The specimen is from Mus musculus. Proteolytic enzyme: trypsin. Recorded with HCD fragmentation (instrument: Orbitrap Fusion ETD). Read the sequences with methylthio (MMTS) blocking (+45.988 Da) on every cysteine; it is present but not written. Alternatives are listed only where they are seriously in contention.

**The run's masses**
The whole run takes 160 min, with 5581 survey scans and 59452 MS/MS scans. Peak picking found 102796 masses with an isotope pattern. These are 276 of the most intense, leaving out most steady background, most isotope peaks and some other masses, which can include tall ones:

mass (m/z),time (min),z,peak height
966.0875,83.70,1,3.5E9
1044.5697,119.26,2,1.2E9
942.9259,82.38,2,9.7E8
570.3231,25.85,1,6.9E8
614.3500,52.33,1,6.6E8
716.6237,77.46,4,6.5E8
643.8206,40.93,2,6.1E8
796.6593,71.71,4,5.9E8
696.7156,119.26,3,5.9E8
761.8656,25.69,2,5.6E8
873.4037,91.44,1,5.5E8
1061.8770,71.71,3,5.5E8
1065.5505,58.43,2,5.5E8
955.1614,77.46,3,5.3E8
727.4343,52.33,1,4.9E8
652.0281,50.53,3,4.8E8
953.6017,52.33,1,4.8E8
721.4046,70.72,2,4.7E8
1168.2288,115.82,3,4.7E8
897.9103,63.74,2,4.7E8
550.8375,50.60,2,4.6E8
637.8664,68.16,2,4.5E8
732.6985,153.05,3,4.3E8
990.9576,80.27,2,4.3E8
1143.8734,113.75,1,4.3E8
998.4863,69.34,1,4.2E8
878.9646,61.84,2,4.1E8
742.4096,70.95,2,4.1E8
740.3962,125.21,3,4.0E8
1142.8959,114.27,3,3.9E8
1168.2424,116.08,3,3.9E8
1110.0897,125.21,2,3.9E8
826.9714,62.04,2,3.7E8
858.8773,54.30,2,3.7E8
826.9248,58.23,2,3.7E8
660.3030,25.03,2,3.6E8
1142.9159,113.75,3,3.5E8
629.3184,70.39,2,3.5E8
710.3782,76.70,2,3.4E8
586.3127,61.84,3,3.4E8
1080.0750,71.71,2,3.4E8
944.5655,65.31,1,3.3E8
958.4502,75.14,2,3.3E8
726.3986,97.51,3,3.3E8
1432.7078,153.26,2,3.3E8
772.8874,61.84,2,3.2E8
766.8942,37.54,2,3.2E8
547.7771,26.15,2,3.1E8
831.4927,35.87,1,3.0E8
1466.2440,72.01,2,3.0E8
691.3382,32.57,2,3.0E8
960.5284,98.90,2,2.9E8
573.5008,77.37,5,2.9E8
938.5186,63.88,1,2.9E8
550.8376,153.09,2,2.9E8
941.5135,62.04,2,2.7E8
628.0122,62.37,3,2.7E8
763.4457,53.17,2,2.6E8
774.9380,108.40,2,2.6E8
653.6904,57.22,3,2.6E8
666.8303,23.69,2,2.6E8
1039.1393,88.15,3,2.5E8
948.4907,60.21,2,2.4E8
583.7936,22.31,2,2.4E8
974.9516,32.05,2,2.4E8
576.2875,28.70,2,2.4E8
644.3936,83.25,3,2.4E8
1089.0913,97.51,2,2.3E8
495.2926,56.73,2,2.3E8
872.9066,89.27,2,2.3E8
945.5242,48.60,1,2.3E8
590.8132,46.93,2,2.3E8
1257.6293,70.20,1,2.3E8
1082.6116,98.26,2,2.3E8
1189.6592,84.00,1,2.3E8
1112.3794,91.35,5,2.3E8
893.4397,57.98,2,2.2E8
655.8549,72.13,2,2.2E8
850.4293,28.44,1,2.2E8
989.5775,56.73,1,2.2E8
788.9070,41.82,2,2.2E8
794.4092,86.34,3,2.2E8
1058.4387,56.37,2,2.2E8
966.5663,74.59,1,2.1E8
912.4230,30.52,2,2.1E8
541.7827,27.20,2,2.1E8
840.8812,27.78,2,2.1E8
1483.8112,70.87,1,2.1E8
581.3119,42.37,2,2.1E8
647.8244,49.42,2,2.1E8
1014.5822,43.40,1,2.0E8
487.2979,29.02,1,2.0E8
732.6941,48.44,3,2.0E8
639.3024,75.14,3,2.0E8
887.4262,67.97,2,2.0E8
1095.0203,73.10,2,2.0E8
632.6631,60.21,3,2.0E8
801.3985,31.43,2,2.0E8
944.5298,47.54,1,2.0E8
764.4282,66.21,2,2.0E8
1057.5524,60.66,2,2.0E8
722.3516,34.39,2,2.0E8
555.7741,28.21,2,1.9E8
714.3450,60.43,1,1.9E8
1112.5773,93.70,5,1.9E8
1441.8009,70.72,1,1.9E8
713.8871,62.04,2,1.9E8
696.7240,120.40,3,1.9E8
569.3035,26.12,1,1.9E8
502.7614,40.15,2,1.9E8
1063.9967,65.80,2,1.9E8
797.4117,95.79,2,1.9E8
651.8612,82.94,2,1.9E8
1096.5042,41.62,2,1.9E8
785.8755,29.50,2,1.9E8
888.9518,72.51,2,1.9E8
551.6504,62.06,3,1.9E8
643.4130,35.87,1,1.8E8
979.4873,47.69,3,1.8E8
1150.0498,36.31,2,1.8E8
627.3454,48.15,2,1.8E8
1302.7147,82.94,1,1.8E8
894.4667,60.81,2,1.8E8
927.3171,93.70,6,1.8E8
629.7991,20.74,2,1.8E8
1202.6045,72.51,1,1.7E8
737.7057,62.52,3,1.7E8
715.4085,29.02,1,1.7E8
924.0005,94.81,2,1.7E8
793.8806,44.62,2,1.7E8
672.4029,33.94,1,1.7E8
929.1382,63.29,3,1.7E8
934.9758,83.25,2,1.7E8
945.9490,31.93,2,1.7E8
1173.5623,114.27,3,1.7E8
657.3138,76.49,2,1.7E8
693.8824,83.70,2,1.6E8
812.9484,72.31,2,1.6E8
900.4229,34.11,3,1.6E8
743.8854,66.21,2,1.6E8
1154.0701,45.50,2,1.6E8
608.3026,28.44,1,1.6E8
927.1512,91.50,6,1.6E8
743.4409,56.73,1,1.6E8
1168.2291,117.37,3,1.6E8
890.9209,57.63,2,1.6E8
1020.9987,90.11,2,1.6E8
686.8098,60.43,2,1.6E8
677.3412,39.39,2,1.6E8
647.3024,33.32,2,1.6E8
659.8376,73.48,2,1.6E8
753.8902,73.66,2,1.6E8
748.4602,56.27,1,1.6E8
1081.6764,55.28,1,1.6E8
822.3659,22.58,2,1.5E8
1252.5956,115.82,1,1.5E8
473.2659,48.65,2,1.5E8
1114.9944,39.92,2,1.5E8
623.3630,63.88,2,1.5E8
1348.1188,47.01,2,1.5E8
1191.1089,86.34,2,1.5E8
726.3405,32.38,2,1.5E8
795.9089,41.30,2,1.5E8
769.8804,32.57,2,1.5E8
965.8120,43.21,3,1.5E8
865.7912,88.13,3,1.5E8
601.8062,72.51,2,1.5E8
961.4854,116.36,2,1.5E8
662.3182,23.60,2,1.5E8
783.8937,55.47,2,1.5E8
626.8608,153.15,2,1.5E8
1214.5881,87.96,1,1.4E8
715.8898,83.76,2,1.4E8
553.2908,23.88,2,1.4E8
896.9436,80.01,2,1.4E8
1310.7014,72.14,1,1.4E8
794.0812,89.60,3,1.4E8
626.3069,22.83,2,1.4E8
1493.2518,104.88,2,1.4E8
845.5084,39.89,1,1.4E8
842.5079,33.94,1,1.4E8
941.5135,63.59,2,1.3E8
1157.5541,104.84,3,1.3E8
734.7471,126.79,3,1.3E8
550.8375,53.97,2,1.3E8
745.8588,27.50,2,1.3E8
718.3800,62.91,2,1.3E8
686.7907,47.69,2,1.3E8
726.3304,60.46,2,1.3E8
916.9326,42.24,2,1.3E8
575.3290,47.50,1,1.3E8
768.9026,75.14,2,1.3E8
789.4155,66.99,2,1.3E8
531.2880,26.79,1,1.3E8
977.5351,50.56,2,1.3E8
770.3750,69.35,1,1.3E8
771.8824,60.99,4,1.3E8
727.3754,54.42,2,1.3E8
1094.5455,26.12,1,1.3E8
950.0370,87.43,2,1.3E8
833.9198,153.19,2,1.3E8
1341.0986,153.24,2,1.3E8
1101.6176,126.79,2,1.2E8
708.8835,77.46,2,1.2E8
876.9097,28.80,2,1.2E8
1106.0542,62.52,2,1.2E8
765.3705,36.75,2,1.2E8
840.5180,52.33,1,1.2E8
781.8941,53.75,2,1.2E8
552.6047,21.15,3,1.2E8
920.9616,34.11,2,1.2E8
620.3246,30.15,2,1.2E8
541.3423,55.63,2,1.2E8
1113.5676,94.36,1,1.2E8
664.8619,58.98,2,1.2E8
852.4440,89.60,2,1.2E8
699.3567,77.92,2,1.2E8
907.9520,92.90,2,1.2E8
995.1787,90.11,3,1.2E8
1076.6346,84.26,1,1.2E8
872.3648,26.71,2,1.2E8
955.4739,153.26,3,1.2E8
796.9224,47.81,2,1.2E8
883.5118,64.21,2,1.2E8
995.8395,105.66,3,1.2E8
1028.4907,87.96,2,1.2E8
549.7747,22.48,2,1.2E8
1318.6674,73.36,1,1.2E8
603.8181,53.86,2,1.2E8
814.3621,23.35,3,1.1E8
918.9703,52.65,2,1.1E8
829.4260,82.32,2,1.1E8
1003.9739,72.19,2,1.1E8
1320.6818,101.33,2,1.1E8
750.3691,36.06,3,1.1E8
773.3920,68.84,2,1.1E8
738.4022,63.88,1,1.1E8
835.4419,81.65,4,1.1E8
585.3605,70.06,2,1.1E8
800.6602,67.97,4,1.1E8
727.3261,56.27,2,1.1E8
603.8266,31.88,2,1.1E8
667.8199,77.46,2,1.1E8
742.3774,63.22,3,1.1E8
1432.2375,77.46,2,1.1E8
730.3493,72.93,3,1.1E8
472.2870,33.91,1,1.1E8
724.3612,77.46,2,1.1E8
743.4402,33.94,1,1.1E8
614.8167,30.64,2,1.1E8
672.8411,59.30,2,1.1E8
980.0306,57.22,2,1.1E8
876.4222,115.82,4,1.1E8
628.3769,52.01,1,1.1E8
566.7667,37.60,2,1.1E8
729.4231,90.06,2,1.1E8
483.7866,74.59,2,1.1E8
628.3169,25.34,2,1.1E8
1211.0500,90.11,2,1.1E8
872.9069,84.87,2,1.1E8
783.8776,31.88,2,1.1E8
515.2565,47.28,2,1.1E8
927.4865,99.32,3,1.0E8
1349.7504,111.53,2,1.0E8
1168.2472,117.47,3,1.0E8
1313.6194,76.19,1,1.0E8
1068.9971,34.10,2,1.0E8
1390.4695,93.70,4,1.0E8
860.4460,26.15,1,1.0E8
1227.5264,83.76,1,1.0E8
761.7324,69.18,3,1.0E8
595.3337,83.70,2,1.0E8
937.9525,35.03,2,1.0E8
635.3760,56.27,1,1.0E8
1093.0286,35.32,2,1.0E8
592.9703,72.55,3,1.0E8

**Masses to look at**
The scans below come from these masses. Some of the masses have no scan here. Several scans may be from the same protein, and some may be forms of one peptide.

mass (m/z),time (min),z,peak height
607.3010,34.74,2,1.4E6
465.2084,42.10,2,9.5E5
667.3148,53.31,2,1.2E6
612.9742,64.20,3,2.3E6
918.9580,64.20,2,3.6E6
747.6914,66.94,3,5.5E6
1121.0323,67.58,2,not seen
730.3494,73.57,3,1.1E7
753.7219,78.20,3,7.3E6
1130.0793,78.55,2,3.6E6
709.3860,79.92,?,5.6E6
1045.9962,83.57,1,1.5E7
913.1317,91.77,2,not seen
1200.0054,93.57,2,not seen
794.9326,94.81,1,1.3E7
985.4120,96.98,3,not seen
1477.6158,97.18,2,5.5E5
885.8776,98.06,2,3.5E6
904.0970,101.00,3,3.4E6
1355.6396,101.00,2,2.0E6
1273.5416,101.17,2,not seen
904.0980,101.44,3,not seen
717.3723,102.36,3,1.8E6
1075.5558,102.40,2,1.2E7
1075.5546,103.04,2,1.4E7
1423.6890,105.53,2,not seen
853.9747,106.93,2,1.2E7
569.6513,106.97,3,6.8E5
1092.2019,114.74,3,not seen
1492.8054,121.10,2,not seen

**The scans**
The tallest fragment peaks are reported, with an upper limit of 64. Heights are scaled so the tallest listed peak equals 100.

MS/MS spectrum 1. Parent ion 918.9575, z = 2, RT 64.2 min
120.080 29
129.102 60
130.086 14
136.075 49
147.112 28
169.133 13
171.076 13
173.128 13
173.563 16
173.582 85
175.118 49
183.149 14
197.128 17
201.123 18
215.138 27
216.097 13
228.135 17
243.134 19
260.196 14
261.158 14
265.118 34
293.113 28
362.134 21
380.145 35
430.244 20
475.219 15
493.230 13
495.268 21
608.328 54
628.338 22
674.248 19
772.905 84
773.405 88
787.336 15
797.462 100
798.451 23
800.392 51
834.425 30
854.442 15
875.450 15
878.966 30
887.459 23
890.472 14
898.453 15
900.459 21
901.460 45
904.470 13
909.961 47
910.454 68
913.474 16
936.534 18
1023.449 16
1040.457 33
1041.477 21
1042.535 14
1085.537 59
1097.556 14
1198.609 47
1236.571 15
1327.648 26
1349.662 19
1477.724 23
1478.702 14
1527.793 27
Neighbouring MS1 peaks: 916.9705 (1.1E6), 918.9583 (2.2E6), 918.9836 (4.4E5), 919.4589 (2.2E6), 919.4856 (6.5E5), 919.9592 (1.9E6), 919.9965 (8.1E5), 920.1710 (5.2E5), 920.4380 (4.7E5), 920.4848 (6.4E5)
First choice: YESLELCRPVLQQGR
Assignment confidence: 99%
From: Clathrin heavy chain 1 (Cltc, Q68FD5)
Peaks accounted for: 175.118 y1; 797.462 y7; 608.328 y10^2+; 772.905 y13^2+; 293.113 b2; 380.145 b3; 493.230 b4; 1040.457 b8; 1236.571 b10; 1349.662 b11; 1477.724 b12; 936.534 y8-NH3; 1085.537 y9-NH3; 1198.609 y10-NH3; 1327.648 y11-NH3; 1527.793 y13-NH3; 362.134 b3-H2O; 475.219 b4-H2O; 265.118 a2; 909.961 precursor-H2O^2+; 910.454 precursor-NH3^2+; 169.133 int. PV-CO; 173.128 int. SL-CO; 197.128 int. PV; 201.123 int. SL; 215.138 int. LE-CO; 243.134 int. LE; 136.075 Imm-Y; 773.405 y13^2+ 13C

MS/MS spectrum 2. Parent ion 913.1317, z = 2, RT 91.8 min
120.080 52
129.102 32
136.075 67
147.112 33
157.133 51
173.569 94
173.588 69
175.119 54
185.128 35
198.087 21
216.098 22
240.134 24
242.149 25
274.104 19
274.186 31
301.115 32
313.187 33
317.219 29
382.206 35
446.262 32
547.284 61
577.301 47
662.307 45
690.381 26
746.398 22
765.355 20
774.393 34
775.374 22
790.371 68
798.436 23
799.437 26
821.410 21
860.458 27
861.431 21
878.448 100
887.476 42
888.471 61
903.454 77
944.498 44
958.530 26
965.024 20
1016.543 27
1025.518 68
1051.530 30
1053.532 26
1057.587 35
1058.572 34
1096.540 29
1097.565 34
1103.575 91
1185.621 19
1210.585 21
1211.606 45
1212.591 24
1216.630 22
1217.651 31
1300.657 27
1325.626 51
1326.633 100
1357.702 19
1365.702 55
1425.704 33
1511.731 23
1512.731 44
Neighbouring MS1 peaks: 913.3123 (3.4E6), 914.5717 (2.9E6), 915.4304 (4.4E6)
First choice: unknown
Seems to contain ions of: ALQSVDNAFGMLMEGLK/2 at m/z 912.46, with 147.112 y1; 185.128 b2; 313.187 b3; 317.219 y3; 446.262 y4; 577.301 y5; 690.381 y6; 878.448 y8; 1025.518 y9; 1325.626 y12; 1511.731 y14

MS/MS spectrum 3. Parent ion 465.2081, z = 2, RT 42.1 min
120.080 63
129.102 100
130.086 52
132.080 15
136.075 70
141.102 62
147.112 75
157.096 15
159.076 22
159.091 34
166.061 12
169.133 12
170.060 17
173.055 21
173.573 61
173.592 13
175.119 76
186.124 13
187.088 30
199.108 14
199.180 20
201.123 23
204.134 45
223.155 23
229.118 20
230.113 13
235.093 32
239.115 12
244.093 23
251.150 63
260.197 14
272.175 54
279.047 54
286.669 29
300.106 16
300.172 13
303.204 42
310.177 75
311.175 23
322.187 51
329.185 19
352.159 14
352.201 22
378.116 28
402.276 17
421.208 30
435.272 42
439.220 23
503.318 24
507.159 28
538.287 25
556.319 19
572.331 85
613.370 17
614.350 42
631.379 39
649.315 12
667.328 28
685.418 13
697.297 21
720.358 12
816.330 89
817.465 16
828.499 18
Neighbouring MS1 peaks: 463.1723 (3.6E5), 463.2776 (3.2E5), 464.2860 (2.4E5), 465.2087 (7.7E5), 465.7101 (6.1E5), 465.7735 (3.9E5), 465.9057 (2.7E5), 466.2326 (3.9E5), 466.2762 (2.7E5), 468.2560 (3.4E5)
First choice: ICEVEYK
Assignment confidence: 99%
From: Deoxynucleoside triphosphate triphosphohydrolase SAMHD1 (Samhd1, Q60710)
Peaks accounted for: 147.112 y1; 310.177 y2; 439.220 y3; 538.287 y4; 667.328 y5; 816.330 y6; 129.102 y1-H2O; 130.086 y1-NH3; 421.208 y3-H2O; 649.315 y5-H2O; 235.093 a2; 378.116 int. CEV; 507.159 int. CEVE; 136.075 Imm-Y

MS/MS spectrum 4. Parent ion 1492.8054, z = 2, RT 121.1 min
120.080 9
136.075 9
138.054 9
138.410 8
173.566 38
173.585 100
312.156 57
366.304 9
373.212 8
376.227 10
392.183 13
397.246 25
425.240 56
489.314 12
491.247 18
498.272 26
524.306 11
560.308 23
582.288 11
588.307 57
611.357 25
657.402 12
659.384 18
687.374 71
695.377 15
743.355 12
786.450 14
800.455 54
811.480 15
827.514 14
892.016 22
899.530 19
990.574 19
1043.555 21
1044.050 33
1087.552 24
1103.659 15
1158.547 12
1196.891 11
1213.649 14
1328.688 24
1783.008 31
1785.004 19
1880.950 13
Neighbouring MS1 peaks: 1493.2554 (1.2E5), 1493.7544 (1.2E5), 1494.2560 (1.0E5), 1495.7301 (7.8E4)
First choice: IVPVDIYVPGCPPTAEALLYGILQLQR
Assignment confidence: 90%
From: NADH dehydrogenase [ubiquinone] iron-sulfur protein 7, mitochondrial (Ndufs7, Q9DC70)
Peaks accounted for: 657.402 y5; 827.514 y7; 990.574 y8; 1103.659 y9; 1783.008 y16; 892.016 y16^2+; 1043.555 y19^2+; 524.306 b5; 800.455 b7; 899.530 b8; 786.450 y14-NH3^2+; 312.156 int. PVD; 376.227 int. IYV; 392.183 int. DIY; 425.240 int. PVDI; 491.247 int. VDIY; 588.307 int. PVDIY; 687.374 int. PVDIYV; 136.075 Imm-Y; 1044.050 y19^2+ 13C

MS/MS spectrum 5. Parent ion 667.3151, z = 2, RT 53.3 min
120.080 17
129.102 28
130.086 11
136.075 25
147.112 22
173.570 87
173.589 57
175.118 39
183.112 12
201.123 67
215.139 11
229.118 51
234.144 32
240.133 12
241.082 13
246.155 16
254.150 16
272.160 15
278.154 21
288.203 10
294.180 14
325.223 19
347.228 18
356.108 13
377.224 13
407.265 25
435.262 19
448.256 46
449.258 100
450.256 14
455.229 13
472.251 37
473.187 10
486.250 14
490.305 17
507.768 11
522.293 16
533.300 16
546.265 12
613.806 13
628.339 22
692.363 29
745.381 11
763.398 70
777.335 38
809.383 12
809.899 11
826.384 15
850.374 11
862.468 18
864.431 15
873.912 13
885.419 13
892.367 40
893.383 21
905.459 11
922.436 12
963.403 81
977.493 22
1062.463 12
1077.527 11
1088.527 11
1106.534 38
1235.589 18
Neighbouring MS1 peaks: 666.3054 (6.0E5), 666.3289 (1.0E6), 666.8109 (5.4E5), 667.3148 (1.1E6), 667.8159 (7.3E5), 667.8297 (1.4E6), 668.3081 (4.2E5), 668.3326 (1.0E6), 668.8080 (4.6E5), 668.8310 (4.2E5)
First choice: LGTVADCGVPEAR
Assignment confidence: 99%
From: Succinate-semialdehyde dehydrogenase, mitochondrial (Aldh5a1, Q8BWF0)
Peaks accounted for: 175.118 y1; 246.155 y2; 472.251 y4; 628.339 y6; 777.335 y7; 892.367 y8; 963.403 y9; 1062.463 y10; 272.160 b3; 254.150 b3-H2O
Further peaks fit a co-eluting peptide: VEEDVASDLVMK/2 at m/z 667.83, with 147.112 y1; 229.118 b2; 278.154 y2; 377.224 y3; 473.187 b4; 490.305 y4; 692.363 y6; 763.398 y7; 862.468 y8; 977.493 y9; 1106.534 y10

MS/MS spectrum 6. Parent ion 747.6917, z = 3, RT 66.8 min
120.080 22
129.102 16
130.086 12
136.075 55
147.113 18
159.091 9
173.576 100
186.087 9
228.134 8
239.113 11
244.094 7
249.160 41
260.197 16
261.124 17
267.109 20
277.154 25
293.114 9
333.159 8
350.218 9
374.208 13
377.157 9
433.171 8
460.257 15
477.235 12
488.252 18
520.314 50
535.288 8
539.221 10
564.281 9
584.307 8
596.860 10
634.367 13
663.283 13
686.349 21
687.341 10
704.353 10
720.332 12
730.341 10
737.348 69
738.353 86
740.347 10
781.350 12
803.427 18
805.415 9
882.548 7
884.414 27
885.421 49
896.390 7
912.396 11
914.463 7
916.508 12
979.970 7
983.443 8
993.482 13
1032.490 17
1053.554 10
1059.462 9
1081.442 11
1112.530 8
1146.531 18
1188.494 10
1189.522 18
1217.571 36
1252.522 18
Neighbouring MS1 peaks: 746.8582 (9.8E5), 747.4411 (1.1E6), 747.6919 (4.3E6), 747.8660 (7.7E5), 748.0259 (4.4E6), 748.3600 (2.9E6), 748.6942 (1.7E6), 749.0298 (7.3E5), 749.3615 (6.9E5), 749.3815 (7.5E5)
First choice: HEQGSIEMFEHLVNSNELK
Assignment confidence: 99%
From: Deoxynucleoside triphosphate triphosphohydrolase SAMHD1 (Samhd1, Q60710)
Peaks accounted for: 147.113 y1; 260.197 y2; 704.353 y6; 803.427 y7; 916.508 y8; 267.109 b2; 539.221 b5; 781.350 b7; 912.396 b8; 1059.462 b9; 1188.494 b10; 663.283 b11^2+; 129.102 y1-H2O; 130.086 y1-NH3; 686.349 y6-H2O; 377.157 b3-H2O; 239.113 a2; 350.218 int. HLV; 120.080 Imm-F

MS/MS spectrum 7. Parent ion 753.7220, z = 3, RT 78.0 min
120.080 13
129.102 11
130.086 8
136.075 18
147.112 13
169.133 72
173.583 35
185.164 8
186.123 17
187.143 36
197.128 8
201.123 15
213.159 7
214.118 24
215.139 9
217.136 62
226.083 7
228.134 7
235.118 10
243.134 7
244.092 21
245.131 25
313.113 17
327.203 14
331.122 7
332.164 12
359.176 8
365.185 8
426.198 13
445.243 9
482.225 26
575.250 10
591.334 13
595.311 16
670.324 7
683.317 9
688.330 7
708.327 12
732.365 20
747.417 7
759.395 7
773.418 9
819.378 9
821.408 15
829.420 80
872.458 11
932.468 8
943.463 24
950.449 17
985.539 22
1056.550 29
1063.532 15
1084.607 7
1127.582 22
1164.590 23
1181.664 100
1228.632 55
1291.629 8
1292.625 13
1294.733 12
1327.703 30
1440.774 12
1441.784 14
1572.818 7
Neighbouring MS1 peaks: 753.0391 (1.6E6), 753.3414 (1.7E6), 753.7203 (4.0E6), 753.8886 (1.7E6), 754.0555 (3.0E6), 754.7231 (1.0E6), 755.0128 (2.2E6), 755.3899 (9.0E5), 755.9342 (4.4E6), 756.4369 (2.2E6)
First choice: LMNESLMLVTALNPHIGYDK
Assignment confidence: 99%
From: Fumarate hydratase, mitochondrial (Fh, P97807)
Peaks accounted for: 147.112 y1; 482.225 y4; 595.311 y5; 732.365 y6; 829.420 y7; 943.463 y8; 1056.550 y9; 1127.582 y10; 1228.632 y11; 1327.703 y12; 1440.774 y13; 245.131 b2; 359.176 b3; 575.250 b5; 688.330 b6; 819.378 b7; 932.468 b8; 129.102 y1-H2O; 130.086 y1-NH3; 670.324 b6-H2O; 217.136 a2; 185.164 int. LV-CO; 201.123 int. SL; 213.159 int. LV; 226.083 int. NE-H2O; 228.134 int. LN; 235.118 int. PH; 244.092 int. NE; 332.164 int. SLM; 683.317 int. PHIGYD; 136.075 Imm-Y; 1441.784 y13 13C

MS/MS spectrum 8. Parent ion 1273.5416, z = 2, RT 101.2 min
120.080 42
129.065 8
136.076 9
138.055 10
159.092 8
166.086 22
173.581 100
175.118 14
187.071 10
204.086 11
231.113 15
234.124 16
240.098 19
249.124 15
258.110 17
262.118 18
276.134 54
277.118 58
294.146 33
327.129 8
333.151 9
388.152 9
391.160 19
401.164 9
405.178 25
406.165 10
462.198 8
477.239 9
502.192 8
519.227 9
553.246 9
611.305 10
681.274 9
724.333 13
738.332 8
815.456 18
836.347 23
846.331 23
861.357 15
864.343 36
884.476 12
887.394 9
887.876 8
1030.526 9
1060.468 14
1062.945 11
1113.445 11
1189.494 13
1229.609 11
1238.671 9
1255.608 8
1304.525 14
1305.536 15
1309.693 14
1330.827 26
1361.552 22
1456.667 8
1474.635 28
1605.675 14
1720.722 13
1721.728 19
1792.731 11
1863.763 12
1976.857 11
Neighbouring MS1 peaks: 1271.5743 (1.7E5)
First choice: FTLDCTHPVEDGIMDAANFEQF
Assignment confidence: 99%
From: Large ribosomal subunit protein eL22 (Rpl22, P67984)
Peaks accounted for: 166.086 y1; 294.146 y2; 249.124 b2; 477.239 b4; 864.343 b7; 1060.468 b9; 1189.494 b10; 1304.525 b11; 1361.552 b12; 681.274 b12^2+; 1474.635 b13; 1605.675 b14; 1720.722 b15; 1976.857 b18; 276.134 y2-H2O; 277.118 y2-NH3; 405.178 y3-H2O; 406.165 y3-NH3; 231.113 b2-H2O; 846.331 b7-H2O; 836.347 a7; 258.110 int. DAA; 391.160 int. NFE; 401.164 int. VEDG; 462.198 int. ANFE; 611.305 int. PVEDGI; 120.080 Imm-F; 1305.536 b11 13C; 1721.728 b15 13C

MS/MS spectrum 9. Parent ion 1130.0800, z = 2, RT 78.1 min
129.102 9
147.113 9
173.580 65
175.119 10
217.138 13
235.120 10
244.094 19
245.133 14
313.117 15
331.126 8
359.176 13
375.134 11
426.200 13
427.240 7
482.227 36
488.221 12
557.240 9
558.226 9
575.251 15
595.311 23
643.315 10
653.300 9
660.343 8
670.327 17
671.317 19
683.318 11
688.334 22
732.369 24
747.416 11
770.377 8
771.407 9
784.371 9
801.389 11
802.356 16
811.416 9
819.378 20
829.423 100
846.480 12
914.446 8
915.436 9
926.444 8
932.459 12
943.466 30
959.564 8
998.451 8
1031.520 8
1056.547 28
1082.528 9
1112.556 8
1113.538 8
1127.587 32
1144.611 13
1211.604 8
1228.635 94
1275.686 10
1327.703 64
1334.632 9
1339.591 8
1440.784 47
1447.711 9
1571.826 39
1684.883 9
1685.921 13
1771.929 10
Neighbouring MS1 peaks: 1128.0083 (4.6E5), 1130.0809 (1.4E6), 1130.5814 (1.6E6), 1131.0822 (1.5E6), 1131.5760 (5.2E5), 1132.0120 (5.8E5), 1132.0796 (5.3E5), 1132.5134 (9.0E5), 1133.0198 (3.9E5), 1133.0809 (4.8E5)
The same neutral mass as scan 7, in a different charge state and at about the same time. Recurring here: scan 7's y6, y7, y8, y9, y10, y11, y12 and y13.
First choice: LMNESLMLVTALNPHIGYDK
Assignment confidence: 99%
From: Fumarate hydratase, mitochondrial (Fh, P97807)
Peaks accounted for: 147.113 y1; 482.227 y4; 595.311 y5; 732.369 y6; 829.423 y7; 943.466 y8; 1056.547 y9; 1127.587 y10; 1228.635 y11; 1327.703 y12; 1440.784 y13; 1571.826 y14; 1771.929 y16; 245.133 b2; 359.176 b3; 488.221 b4; 575.251 b5; 688.334 b6; 819.378 b7; 932.459 b8; 1031.520 b9; 129.102 y1-H2O; 811.416 y7-H2O; 926.444 y8-NH3; 1211.604 y11-NH3; 557.240 b5-H2O; 558.226 b5-NH3; 670.327 b6-H2O; 802.356 b7-NH3; 914.446 b8-H2O; 915.436 b8-NH3; 217.138 a2; 660.343 a6; 235.120 int. PH; 244.094 int. NE; 313.117 int. NES-H2O; 331.126 int. NES; 375.134 int. MNE; 683.318 int. PHIGYD

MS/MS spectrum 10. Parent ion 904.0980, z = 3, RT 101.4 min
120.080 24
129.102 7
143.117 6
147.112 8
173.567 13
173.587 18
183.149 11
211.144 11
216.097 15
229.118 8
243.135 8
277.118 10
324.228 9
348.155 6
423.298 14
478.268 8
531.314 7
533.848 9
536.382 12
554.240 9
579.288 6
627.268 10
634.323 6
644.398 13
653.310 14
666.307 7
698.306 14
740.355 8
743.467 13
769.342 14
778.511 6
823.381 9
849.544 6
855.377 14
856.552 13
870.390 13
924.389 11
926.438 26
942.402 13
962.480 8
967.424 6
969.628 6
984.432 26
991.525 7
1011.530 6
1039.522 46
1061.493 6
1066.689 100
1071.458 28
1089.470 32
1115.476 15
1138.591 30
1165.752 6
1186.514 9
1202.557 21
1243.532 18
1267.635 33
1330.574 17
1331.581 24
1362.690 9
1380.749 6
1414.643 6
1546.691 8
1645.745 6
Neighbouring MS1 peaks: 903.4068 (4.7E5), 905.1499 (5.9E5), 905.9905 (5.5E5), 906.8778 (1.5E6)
First choice: FEALAAHDALVELSGAMNTAACSLMK
Assignment confidence: 99%
From: Fumarate hydratase, mitochondrial (Fh, P97807)
Peaks accounted for: 147.112 y1; 478.268 y4; 627.268 y5; 698.306 y6; 769.342 y7; 870.390 y8; 984.432 y9; 1115.476 y10; 1186.514 y11; 1243.532 y12; 1330.574 y13; 277.118 b2; 348.155 b3; 926.438 b9; 1039.522 b10; 1138.591 b11; 1267.635 b12; 634.323 b12^2+; 129.102 y1-H2O; 1011.530 a10; 216.097 int. SGA; 120.080 Imm-F; 1331.581 y13 13C

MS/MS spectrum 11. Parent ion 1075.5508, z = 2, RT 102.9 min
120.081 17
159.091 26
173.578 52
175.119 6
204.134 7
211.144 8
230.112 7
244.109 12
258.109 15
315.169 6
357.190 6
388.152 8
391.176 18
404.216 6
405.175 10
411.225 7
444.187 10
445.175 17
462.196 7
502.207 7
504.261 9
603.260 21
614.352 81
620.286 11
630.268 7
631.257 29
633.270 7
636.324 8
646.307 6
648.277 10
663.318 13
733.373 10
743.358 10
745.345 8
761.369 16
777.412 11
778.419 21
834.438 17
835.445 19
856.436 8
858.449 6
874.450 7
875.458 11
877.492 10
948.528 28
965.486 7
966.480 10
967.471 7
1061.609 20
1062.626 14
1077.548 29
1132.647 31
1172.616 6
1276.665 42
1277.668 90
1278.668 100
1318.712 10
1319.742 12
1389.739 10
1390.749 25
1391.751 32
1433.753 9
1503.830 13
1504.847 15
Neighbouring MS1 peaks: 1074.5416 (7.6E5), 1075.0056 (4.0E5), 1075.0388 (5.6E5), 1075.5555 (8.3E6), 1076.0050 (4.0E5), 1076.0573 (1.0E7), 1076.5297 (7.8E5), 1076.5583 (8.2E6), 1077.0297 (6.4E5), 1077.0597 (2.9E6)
First choice: QEFGWIIPTLMGYPLAEGK
Assignment confidence: 99%
From: Carboxylesterase 1D (Ces1d, Q8VCT4)
Peaks accounted for: 204.134 y2; 404.216 y4; 614.352 y6; 777.412 y7; 834.438 y8; 965.486 y9; 1276.665 y12; 1389.739 y13; 258.109 b2; 405.175 b3; 462.196 b4; 648.277 b5; 761.369 b6; 874.450 b7; 315.169 y3-H2O; 388.152 b3-NH3; 444.187 b4-H2O; 445.175 b4-NH3; 630.268 b5-H2O; 631.257 b5-NH3; 743.358 b6-H2O; 856.436 b7-H2O; 230.112 a2; 620.286 a5; 733.373 a6; 357.190 int. GWI; 391.176 int. FGW; 411.225 int. PLAE; 504.261 int. FGWI; 663.318 int. PTLMGY; 120.081 Imm-F; 159.091 Imm-W
Further peaks fit a co-eluting peptide: EANFEENWAIAVNYLAAAR/2 at m/z 1076.53, with 175.119 y1; 778.419 y7; 877.492 y8; 948.528 y9; 1061.609 y10; 1132.647 y11

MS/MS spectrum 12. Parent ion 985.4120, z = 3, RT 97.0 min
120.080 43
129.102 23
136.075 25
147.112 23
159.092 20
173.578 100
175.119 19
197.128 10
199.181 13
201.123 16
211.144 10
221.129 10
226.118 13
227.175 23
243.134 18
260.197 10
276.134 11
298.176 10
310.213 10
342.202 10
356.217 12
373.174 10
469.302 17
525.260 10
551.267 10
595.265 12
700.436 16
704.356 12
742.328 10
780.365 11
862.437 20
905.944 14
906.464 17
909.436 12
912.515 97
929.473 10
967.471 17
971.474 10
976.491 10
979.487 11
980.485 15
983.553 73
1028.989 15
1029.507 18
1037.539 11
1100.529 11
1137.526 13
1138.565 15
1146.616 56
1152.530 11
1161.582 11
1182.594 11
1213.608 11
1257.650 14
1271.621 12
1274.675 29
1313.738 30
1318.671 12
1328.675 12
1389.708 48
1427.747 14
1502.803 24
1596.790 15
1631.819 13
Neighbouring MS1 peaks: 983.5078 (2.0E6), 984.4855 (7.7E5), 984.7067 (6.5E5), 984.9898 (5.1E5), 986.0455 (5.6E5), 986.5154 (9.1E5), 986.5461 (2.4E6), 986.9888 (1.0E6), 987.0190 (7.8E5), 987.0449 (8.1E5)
First choice: [+42.0106]-MEDSM[+15.9949]DMDMSPLRPQNYLFGCELK
Assignment confidence: 45%
Alternative assignments: [+42.0106]-MEDSMDM[+15.9949]DMSPLRPQNYLFGCELK (35%); [+42.0106]-M[+15.9949]EDSMDMDMSPLRPQNYLFGCELK (10%)
Localization is not certain.
From: Nucleophosmin (Npm1, Q61937)
Peaks accounted for (first sequence): 147.112 y1; 260.197 y2; 595.265 y5; 742.328 y6; 862.437 y14^2+; 971.474 y16^2+; 1028.989 y17^2+; 129.102 y1-H2O; 120.080 Imm-F; 136.075 Imm-Y
Further peaks fit a co-eluting peptide: LLLELDQYAPDVAELIR/2 at m/z 986.05, with 175.119 y1; 227.175 b2; 469.302 b4; 700.436 y6; 912.515 y8; 983.553 y9; 1146.616 y10; 1274.675 y11; 1389.708 y12

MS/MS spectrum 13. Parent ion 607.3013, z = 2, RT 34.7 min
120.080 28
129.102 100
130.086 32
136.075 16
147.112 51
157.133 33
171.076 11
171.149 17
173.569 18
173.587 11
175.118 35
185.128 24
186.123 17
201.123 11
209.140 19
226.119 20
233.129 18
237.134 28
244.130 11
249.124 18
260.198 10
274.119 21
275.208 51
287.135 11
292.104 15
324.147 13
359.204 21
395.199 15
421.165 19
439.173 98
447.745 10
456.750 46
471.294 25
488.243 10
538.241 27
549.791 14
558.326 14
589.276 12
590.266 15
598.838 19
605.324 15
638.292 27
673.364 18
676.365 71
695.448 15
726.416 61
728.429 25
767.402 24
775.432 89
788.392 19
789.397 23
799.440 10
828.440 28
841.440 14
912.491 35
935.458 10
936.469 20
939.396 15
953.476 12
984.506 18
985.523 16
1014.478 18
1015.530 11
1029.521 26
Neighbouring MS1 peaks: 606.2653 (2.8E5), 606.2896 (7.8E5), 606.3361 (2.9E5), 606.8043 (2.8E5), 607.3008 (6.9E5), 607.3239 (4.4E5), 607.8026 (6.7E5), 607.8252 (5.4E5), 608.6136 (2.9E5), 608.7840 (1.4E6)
First choice: DWHVANTDKK
Assignment confidence: 99%
From: Transaldolase (Taldo1, Q93092)
Peaks accounted for: 147.112 y1; 275.208 y2; 605.324 y5; 676.365 y6; 775.432 y7; 912.491 y8; 456.750 y8^2+; 549.791 y9^2+; 439.173 b3; 538.241 b4; 939.396 b8; 129.102 y1-H2O; 130.086 y1-NH3; 447.745 y8-H2O^2+; 421.165 b3-H2O; 274.119 a2; 287.135 int. ANT

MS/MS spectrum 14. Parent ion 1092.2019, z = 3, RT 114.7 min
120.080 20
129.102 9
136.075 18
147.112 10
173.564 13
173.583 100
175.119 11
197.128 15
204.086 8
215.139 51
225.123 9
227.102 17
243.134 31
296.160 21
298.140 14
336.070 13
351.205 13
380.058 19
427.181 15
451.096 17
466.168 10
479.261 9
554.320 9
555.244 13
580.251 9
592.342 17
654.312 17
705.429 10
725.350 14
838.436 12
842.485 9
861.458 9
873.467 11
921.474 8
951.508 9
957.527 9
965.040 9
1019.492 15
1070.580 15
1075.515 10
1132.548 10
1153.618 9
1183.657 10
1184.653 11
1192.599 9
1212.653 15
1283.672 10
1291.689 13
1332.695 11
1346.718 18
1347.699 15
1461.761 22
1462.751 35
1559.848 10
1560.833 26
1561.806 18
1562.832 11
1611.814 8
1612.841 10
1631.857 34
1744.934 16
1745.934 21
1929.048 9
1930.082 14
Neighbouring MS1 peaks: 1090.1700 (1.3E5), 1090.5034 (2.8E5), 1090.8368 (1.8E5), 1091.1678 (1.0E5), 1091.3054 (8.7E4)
First choice: ELACDDPEAEQVALLAVDYLNNHLLQGFK
Assignment confidence: 99%
From: Alpha-2-HS-glycoprotein (Ahsg, P29699)
Peaks accounted for: 147.112 y1; 351.205 y3; 479.261 y4; 592.342 y5; 705.429 y6; 842.485 y7; 1070.580 y9; 1183.657 y10; 1346.718 y11; 1461.761 y12; 1560.833 y13; 1631.857 y14; 1744.934 y15; 1929.048 y17; 965.040 y17^2+; 1291.689 y23^2+; 243.134 b2; 129.102 y1-H2O; 225.123 b2-H2O; 296.160 b3-H2O; 215.139 a2; 298.140 int. PEA; 336.070 int. ACD; 380.058 int. CDD; 427.181 int. PEAE; 451.096 int. ACDD; 555.244 int. PEAEQ; 654.312 int. PEAEQV; 120.080 Imm-F; 136.075 Imm-Y; 1184.653 y10 13C; 1745.934 y15 13C

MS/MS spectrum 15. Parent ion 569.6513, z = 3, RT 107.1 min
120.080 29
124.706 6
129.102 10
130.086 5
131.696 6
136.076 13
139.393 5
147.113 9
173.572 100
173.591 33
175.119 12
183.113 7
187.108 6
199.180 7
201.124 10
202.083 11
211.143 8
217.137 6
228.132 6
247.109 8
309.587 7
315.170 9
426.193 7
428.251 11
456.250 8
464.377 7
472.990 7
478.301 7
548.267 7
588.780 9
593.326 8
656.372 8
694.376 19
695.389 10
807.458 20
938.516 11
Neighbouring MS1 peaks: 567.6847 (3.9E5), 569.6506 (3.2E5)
First choice: ISNLIDIMITDAFLK
Assignment confidence: 99%
From: Deoxynucleoside triphosphate triphosphohydrolase SAMHD1 (Samhd1, Q60710)
Peaks accounted for: 147.113 y1; 478.301 y4; 593.326 y5; 694.376 y6; 807.458 y7; 938.516 y8; 201.124 b2; 315.170 b3; 428.251 b4; 656.372 b6; 129.102 y1-H2O; 130.086 y1-NH3; 183.113 b2-H2O; 120.080 Imm-F

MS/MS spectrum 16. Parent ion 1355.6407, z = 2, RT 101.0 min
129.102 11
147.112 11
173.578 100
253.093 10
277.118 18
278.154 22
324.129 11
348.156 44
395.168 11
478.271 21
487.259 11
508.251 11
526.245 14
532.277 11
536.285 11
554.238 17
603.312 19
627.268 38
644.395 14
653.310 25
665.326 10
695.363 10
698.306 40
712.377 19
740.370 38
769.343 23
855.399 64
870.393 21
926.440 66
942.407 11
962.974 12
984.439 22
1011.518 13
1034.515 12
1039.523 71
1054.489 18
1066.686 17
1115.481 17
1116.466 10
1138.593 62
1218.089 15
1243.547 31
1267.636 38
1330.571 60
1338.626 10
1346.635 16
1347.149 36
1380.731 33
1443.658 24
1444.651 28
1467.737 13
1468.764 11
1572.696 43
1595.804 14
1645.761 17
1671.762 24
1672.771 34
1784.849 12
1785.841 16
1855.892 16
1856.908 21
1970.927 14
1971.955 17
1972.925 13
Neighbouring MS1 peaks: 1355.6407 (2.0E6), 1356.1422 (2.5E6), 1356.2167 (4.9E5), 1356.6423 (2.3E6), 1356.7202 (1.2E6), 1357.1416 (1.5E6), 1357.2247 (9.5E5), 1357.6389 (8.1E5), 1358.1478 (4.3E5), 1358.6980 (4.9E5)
The same neutral mass as scan 10, at another charge and at about the same time. Recurring here: that scan's y5, y6, y7, y8, y9, y10, y12 and y13.
First choice: FEALAAHDALVELSGAMNTAACSLMK
Assignment confidence: 99%
From: Fumarate hydratase, mitochondrial (Fh, P97807)
Peaks accounted for: 147.112 y1; 278.154 y2; 478.271 y4; 627.268 y5; 698.306 y6; 769.343 y7; 870.393 y8; 984.439 y9; 1115.481 y10; 1243.547 y12; 1330.571 y13; 1443.658 y14; 1572.696 y15; 1671.762 y16; 1784.849 y17; 1855.892 y18; 1970.927 y19; 1054.489 y20^2+; 277.118 b2; 348.156 b3; 532.277 b5; 603.312 b6; 740.370 b7; 855.399 b8; 926.440 b9; 1039.523 b10; 1138.593 b11; 1267.636 b12; 1380.731 b13; 1467.737 b14; 1595.804 b16; 129.102 y1-H2O; 962.974 b19-NH3^2+; 712.377 a7; 1346.635 precursor-H2O^2+; 1347.149 precursor-NH3^2+; 253.093 int. HD; 324.129 int. AHD; 395.168 int. AAHD; 1444.651 y14 13C; 1672.771 y16 13C; 1785.841 y17 13C; 1856.908 y18 13C
Further peaks fit a co-eluting peptide: AVMDHVSDSFLETNVPLLVLIEAAK/2 at m/z 1356.22, with 554.238 b5; 653.310 b6; 942.407 b9; 1066.686 y10; 1645.761 b15

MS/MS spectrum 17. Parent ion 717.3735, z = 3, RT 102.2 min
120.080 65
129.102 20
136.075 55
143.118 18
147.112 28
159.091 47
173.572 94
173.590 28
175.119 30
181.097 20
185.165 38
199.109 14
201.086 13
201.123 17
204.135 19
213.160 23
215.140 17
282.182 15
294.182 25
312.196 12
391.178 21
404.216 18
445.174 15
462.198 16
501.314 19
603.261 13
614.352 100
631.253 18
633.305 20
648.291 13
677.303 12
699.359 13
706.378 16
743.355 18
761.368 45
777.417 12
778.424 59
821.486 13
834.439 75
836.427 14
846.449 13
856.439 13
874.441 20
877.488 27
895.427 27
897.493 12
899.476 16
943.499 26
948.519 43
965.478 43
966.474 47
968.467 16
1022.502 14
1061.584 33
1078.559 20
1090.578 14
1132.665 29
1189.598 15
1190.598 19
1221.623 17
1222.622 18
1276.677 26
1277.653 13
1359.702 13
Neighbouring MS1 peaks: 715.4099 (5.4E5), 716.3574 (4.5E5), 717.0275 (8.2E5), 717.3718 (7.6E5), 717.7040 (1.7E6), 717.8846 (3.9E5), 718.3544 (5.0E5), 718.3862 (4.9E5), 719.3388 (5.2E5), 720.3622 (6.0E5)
The same neutral mass as scan 11, at another charge. Shared peaks include scan 11's b7, y2, y4, y6, y7, y8, y9 and y12.
First choice: QEFGWIIPTLMGYPLAEGK
Assignment confidence: 99%
From: Carboxylesterase 1D (Ces1d, Q8VCT4)
Peaks accounted for: 147.112 y1; 204.135 y2; 404.216 y4; 614.352 y6; 777.417 y7; 834.439 y8; 965.478 y9; 1078.559 y10; 1276.677 y12; 462.198 b4; 761.368 b6; 874.441 b7; 129.102 y1-H2O; 445.174 b4-NH3; 631.253 b5-NH3; 743.355 b6-H2O; 856.439 b7-H2O; 846.449 a7; 282.182 int. PLA; 391.178 int. FGW; 120.080 Imm-F; 136.075 Imm-Y; 159.091 Imm-W; 966.474 y9 13C

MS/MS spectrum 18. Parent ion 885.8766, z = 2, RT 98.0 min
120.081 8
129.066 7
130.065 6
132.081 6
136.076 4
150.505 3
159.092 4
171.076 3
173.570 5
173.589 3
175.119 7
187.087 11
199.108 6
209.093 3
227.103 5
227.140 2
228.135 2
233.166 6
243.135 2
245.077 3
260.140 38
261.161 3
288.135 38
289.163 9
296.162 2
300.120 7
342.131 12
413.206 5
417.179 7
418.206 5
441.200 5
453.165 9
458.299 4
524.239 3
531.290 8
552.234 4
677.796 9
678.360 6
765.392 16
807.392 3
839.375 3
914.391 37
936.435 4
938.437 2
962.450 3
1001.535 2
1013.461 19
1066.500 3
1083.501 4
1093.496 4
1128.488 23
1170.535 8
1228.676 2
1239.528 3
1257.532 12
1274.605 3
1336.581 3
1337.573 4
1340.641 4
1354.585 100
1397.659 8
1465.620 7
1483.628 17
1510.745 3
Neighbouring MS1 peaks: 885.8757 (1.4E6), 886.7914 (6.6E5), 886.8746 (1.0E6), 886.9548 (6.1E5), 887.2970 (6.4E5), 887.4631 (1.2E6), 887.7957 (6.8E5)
First choice: TWEPEDVCSFLENR
Assignment confidence: 99%
From: Deoxynucleoside triphosphate triphosphohydrolase SAMHD1 (Samhd1, Q60710)
Peaks accounted for: 175.119 y1; 289.163 y2; 418.206 y3; 531.290 y4; 678.360 y5; 765.392 y6; 914.391 y7; 1013.461 y8; 1128.488 y9; 1257.532 y10; 1354.585 y11; 677.796 y11^2+; 1483.628 y12; 288.135 b2; 417.179 b3; 1239.528 y10-H2O; 1336.581 y11-H2O; 1465.620 y12-H2O; 260.140 a2; 199.108 int. EP-CO; 209.093 int. EP-H2O; 227.103 int. EP; 233.166 int. FL-CO; 243.135 int. LE; 245.077 int. ED; 261.161 int. FL; 342.131 int. PED; 441.200 int. PEDV; 120.081 Imm-F; 159.092 Imm-W; 1337.573 y11-H2O 13C

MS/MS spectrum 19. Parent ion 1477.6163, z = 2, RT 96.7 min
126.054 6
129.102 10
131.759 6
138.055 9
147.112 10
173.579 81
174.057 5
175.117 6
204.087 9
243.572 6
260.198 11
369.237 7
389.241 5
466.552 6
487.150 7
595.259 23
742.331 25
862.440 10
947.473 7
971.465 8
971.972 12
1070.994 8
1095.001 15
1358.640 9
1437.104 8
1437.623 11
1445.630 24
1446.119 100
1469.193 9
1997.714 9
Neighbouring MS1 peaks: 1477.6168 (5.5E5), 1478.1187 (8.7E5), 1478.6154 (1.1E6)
First choice: [+42.0106]-MEDSMDM[+15.9949]DMSPLRPQNYLFGCELK
Assignment confidence: 45%
Alternative assignments: [+42.0106]-MEDSM[+15.9949]DMDMSPLRPQNYLFGCELK (25%); [+42.0106]-MEDSMDMDM[+15.9949]SPLRPQNYLFGCELK (15%); something else (15%)
Localization is not certain.
From: Nucleophosmin (Npm1, Q61937)
Peaks accounted for (first sequence): 147.112 y1; 260.198 y2; 389.241 y3; 595.259 y5; 742.331 y6; 862.440 y14^2+; 971.465 y16^2+; 174.057 b1; 129.102 y1-H2O; 487.150 b4-H2O; 971.972 y16^2+ 13C

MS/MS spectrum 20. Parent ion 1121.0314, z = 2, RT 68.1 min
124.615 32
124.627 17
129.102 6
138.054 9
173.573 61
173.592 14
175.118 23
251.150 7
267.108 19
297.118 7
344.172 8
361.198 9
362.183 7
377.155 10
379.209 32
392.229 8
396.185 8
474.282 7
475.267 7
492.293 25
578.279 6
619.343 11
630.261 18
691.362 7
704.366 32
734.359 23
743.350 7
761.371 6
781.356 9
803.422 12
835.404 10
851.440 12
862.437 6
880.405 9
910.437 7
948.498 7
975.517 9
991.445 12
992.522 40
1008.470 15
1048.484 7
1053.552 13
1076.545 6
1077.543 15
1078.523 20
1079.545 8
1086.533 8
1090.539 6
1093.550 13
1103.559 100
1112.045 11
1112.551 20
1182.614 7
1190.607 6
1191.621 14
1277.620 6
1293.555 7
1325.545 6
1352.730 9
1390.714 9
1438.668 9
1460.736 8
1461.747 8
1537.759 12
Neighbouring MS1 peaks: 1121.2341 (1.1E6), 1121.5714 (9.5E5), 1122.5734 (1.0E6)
The same neutral mass as scan 6, in a different charge state. The peaks in common include scan 6's b2, b7, y6 and y7.
First choice: HEQGSIEMFEHLVNSNELK
Assignment confidence: 90%
From: Deoxynucleoside triphosphate triphosphohydrolase SAMHD1 (Samhd1, Q60710)
Peaks accounted for: 704.366 y6; 803.422 y7; 1053.552 y9; 1182.614 y10; 1460.736 y12; 267.108 b2; 781.356 b7; 1325.545 b11; 1438.668 b12; 991.445 b17^2+; 129.102 y1-H2O; 377.155 b3-H2O; 1112.045 precursor-H2O^2+; 1112.551 precursor-H2O^2+ 13C; 1461.747 y12 13C

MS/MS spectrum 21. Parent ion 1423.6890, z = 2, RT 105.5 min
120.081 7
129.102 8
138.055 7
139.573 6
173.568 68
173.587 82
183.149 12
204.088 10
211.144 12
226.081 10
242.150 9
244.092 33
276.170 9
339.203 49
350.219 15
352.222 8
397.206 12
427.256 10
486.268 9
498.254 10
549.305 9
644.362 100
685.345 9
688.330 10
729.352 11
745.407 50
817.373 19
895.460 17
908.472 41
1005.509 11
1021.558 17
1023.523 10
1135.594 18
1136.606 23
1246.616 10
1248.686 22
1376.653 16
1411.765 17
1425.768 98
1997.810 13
First choice: ENIPLQFSEDCLYLNIYTPADLTK
Assignment confidence: 90%
From: Carboxylesterase 1D (Ces1d, Q8VCT4)
Peaks accounted for: 644.362 y6; 745.407 y7; 908.472 y8; 1021.558 y9; 1135.594 y10; 1248.686 y11; 1411.765 y12; 244.092 b2; 129.102 y1-H2O; 226.081 b2-H2O; 549.305 b5-H2O; 339.203 int. PLQ; 397.206 int. PADL; 486.268 int. PLQF; 498.254 int. PADLT; 120.081 Imm-F; 1136.606 y10 13C

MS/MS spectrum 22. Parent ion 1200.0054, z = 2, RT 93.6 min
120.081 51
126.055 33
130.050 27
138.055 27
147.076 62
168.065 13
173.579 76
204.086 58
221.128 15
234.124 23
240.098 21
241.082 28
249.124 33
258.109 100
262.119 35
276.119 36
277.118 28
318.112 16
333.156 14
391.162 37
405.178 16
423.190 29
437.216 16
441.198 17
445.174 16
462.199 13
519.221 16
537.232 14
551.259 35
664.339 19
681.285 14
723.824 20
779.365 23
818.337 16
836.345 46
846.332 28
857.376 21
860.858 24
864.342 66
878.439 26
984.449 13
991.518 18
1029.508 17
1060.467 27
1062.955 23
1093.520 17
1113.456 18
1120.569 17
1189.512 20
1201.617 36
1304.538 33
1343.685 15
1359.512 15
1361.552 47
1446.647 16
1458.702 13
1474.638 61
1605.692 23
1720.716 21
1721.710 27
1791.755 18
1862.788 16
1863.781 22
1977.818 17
Relative to scan 8, the neutral mass is about 147.07 Da lighter. The peaks in common include that scan's b9, b10, b11, b12, b12^2+, b13, b14 and b15. Shifted by that mass: that scan's y2 to 147.076 (y1 here).
First choice: FTLDCTHPVEDGIMDAANFEQ
Assignment confidence: 99%
From: Large ribosomal subunit protein eL22 (Rpl22, P67984)
Peaks accounted for: 147.076 y1; 276.119 y2; 423.190 y3; 537.232 y4; 249.124 b2; 864.342 b7; 1060.467 b9; 1189.512 b10; 1304.538 b11; 1361.552 b12; 681.285 b12^2+; 1474.638 b13; 1605.692 b14; 1720.716 b15; 860.858 b15^2+; 1791.755 b16; 1862.788 b17; 130.050 y1-NH3; 258.109 y2-H2O; 405.178 y3-H2O; 519.221 y4-H2O; 846.332 b7-H2O; 221.128 a2; 836.345 a7; 1446.647 a13; 234.124 int. NF-CO; 262.119 int. NF; 277.118 int. FE; 318.112 int. MDA; 333.156 int. ANF; 391.162 int. NFE; 441.198 int. PVED; 462.199 int. ANFE; 120.081 Imm-F; 1721.710 b15 13C; 1863.781 b17 13C

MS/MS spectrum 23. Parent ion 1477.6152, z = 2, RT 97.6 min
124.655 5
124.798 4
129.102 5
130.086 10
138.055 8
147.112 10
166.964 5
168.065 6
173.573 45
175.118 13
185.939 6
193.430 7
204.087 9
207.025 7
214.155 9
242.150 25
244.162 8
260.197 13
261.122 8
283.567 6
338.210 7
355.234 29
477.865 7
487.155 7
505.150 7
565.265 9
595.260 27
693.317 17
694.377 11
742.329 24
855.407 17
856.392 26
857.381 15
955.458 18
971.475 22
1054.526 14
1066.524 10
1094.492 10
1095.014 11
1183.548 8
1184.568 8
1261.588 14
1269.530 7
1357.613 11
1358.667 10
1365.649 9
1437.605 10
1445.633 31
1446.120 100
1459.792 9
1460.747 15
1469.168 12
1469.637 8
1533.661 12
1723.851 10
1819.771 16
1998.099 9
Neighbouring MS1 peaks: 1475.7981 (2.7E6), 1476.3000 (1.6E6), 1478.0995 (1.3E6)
First choice: [+42.0106]-MEDSM[+15.9949]DMDMSPLRPQNYLFGCELK
Assignment confidence: 55%
Alternative assignments: [+42.0106]-MEDSMDM[+15.9949]DMSPLRPQNYLFGCELK (25%); [+42.0106]-MEDSMDMDM[+15.9949]SPLRPQNYLFGCELK (5%); something else (15%)
Localization is not certain.
From: Nucleophosmin (Npm1, Q61937)
Peaks accounted for (first sequence): 147.112 y1; 260.197 y2; 595.260 y5; 742.329 y6; 855.407 y7; 1357.613 y11; 1723.851 y14; 971.475 y16^2+; 1094.492 y18^2+; 505.150 b4; 129.102 y1-H2O; 130.086 y1-NH3; 487.155 b4-H2O

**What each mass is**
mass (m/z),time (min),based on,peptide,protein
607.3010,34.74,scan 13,DWHVANTDKK,Taldo1
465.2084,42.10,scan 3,ICEVEYK,Samhd1
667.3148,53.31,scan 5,LGTVADCGVPEAR,Aldh5a1
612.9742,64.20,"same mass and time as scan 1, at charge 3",YESLELCRPVLQQGR,Cltc
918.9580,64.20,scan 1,YESLELCRPVLQQGR,Cltc
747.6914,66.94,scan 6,HEQGSIEMFEHLVNSNELK,Samhd1
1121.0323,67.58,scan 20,HEQGSIEMFEHLVNSNELK,Samhd1
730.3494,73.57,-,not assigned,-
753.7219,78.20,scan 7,LMNESLMLVTALNPHIGYDK,Fh
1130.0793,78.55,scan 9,LMNESLMLVTALNPHIGYDK,Fh
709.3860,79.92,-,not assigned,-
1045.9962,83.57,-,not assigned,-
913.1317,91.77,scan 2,not assigned,-
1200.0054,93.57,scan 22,FTLDCTHPVEDGIMDAANFEQ,Rpl22
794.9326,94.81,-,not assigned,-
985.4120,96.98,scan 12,[+42.0106]-MEDSM[+15.9949]DMDMSPLRPQNYLFGCELK (site uncertain),Npm1
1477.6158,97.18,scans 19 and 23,[+42.0106]-MEDSM[+15.9949]DMDMSPLRPQNYLFGCELK (site uncertain),Npm1
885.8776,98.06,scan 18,TWEPEDVCSFLENR,Samhd1
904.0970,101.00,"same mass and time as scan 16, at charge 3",FEALAAHDALVELSGAMNTAACSLMK,Fh
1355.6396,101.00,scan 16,FEALAAHDALVELSGAMNTAACSLMK,Fh
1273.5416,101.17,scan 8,FTLDCTHPVEDGIMDAANFEQF,Rpl22
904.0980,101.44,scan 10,FEALAAHDALVELSGAMNTAACSLMK,Fh
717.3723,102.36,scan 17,QEFGWIIPTLMGYPLAEGK,Ces1d
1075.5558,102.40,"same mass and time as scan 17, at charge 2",QEFGWIIPTLMGYPLAEGK,Ces1d
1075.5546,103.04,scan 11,QEFGWIIPTLMGYPLAEGK,Ces1d
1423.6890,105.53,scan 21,ENIPLQFSEDCLYLNIYTPADLTK,Ces1d
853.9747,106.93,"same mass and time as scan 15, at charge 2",ISNLIDIMITDAFLK,Samhd1
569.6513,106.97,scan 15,ISNLIDIMITDAFLK,Samhd1
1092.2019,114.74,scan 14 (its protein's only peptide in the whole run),ELACDDPEAEQVALLAVDYLNNHLLQGFK,Ahsg (rests on one peptide)
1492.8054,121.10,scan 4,IVPVDIYVPGCPPTAEALLYGILQLQR,Ndufs7

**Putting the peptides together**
- Scans 3, 6, 15, 18 and 20: 4 peptides of Deoxynucleoside triphosphate triphosphohydrolase SAMHD1 (Samhd1, Q60710). These scans cover residues 76-89, 265-283, 372-378 and 421-435 of its 658 residues.
- Scans 7, 9, 10 and 16: 2 peptides of Fumarate hydratase, mitochondrial (Fh, P97807). These scans cover residues 309-334 and 445-464 of its 507 residues.
- Scans 8 and 22: 2 peptides of Large ribosomal subunit protein eL22 (Rpl22, P67984). These scans cover residues 21-42 of its 128 residues.
- Scans 11, 17 and 21: 2 peptides of Carboxylesterase 1D (Ces1d, Q8VCT4). These scans cover residues 106-129 and 352-370 of its 565 residues.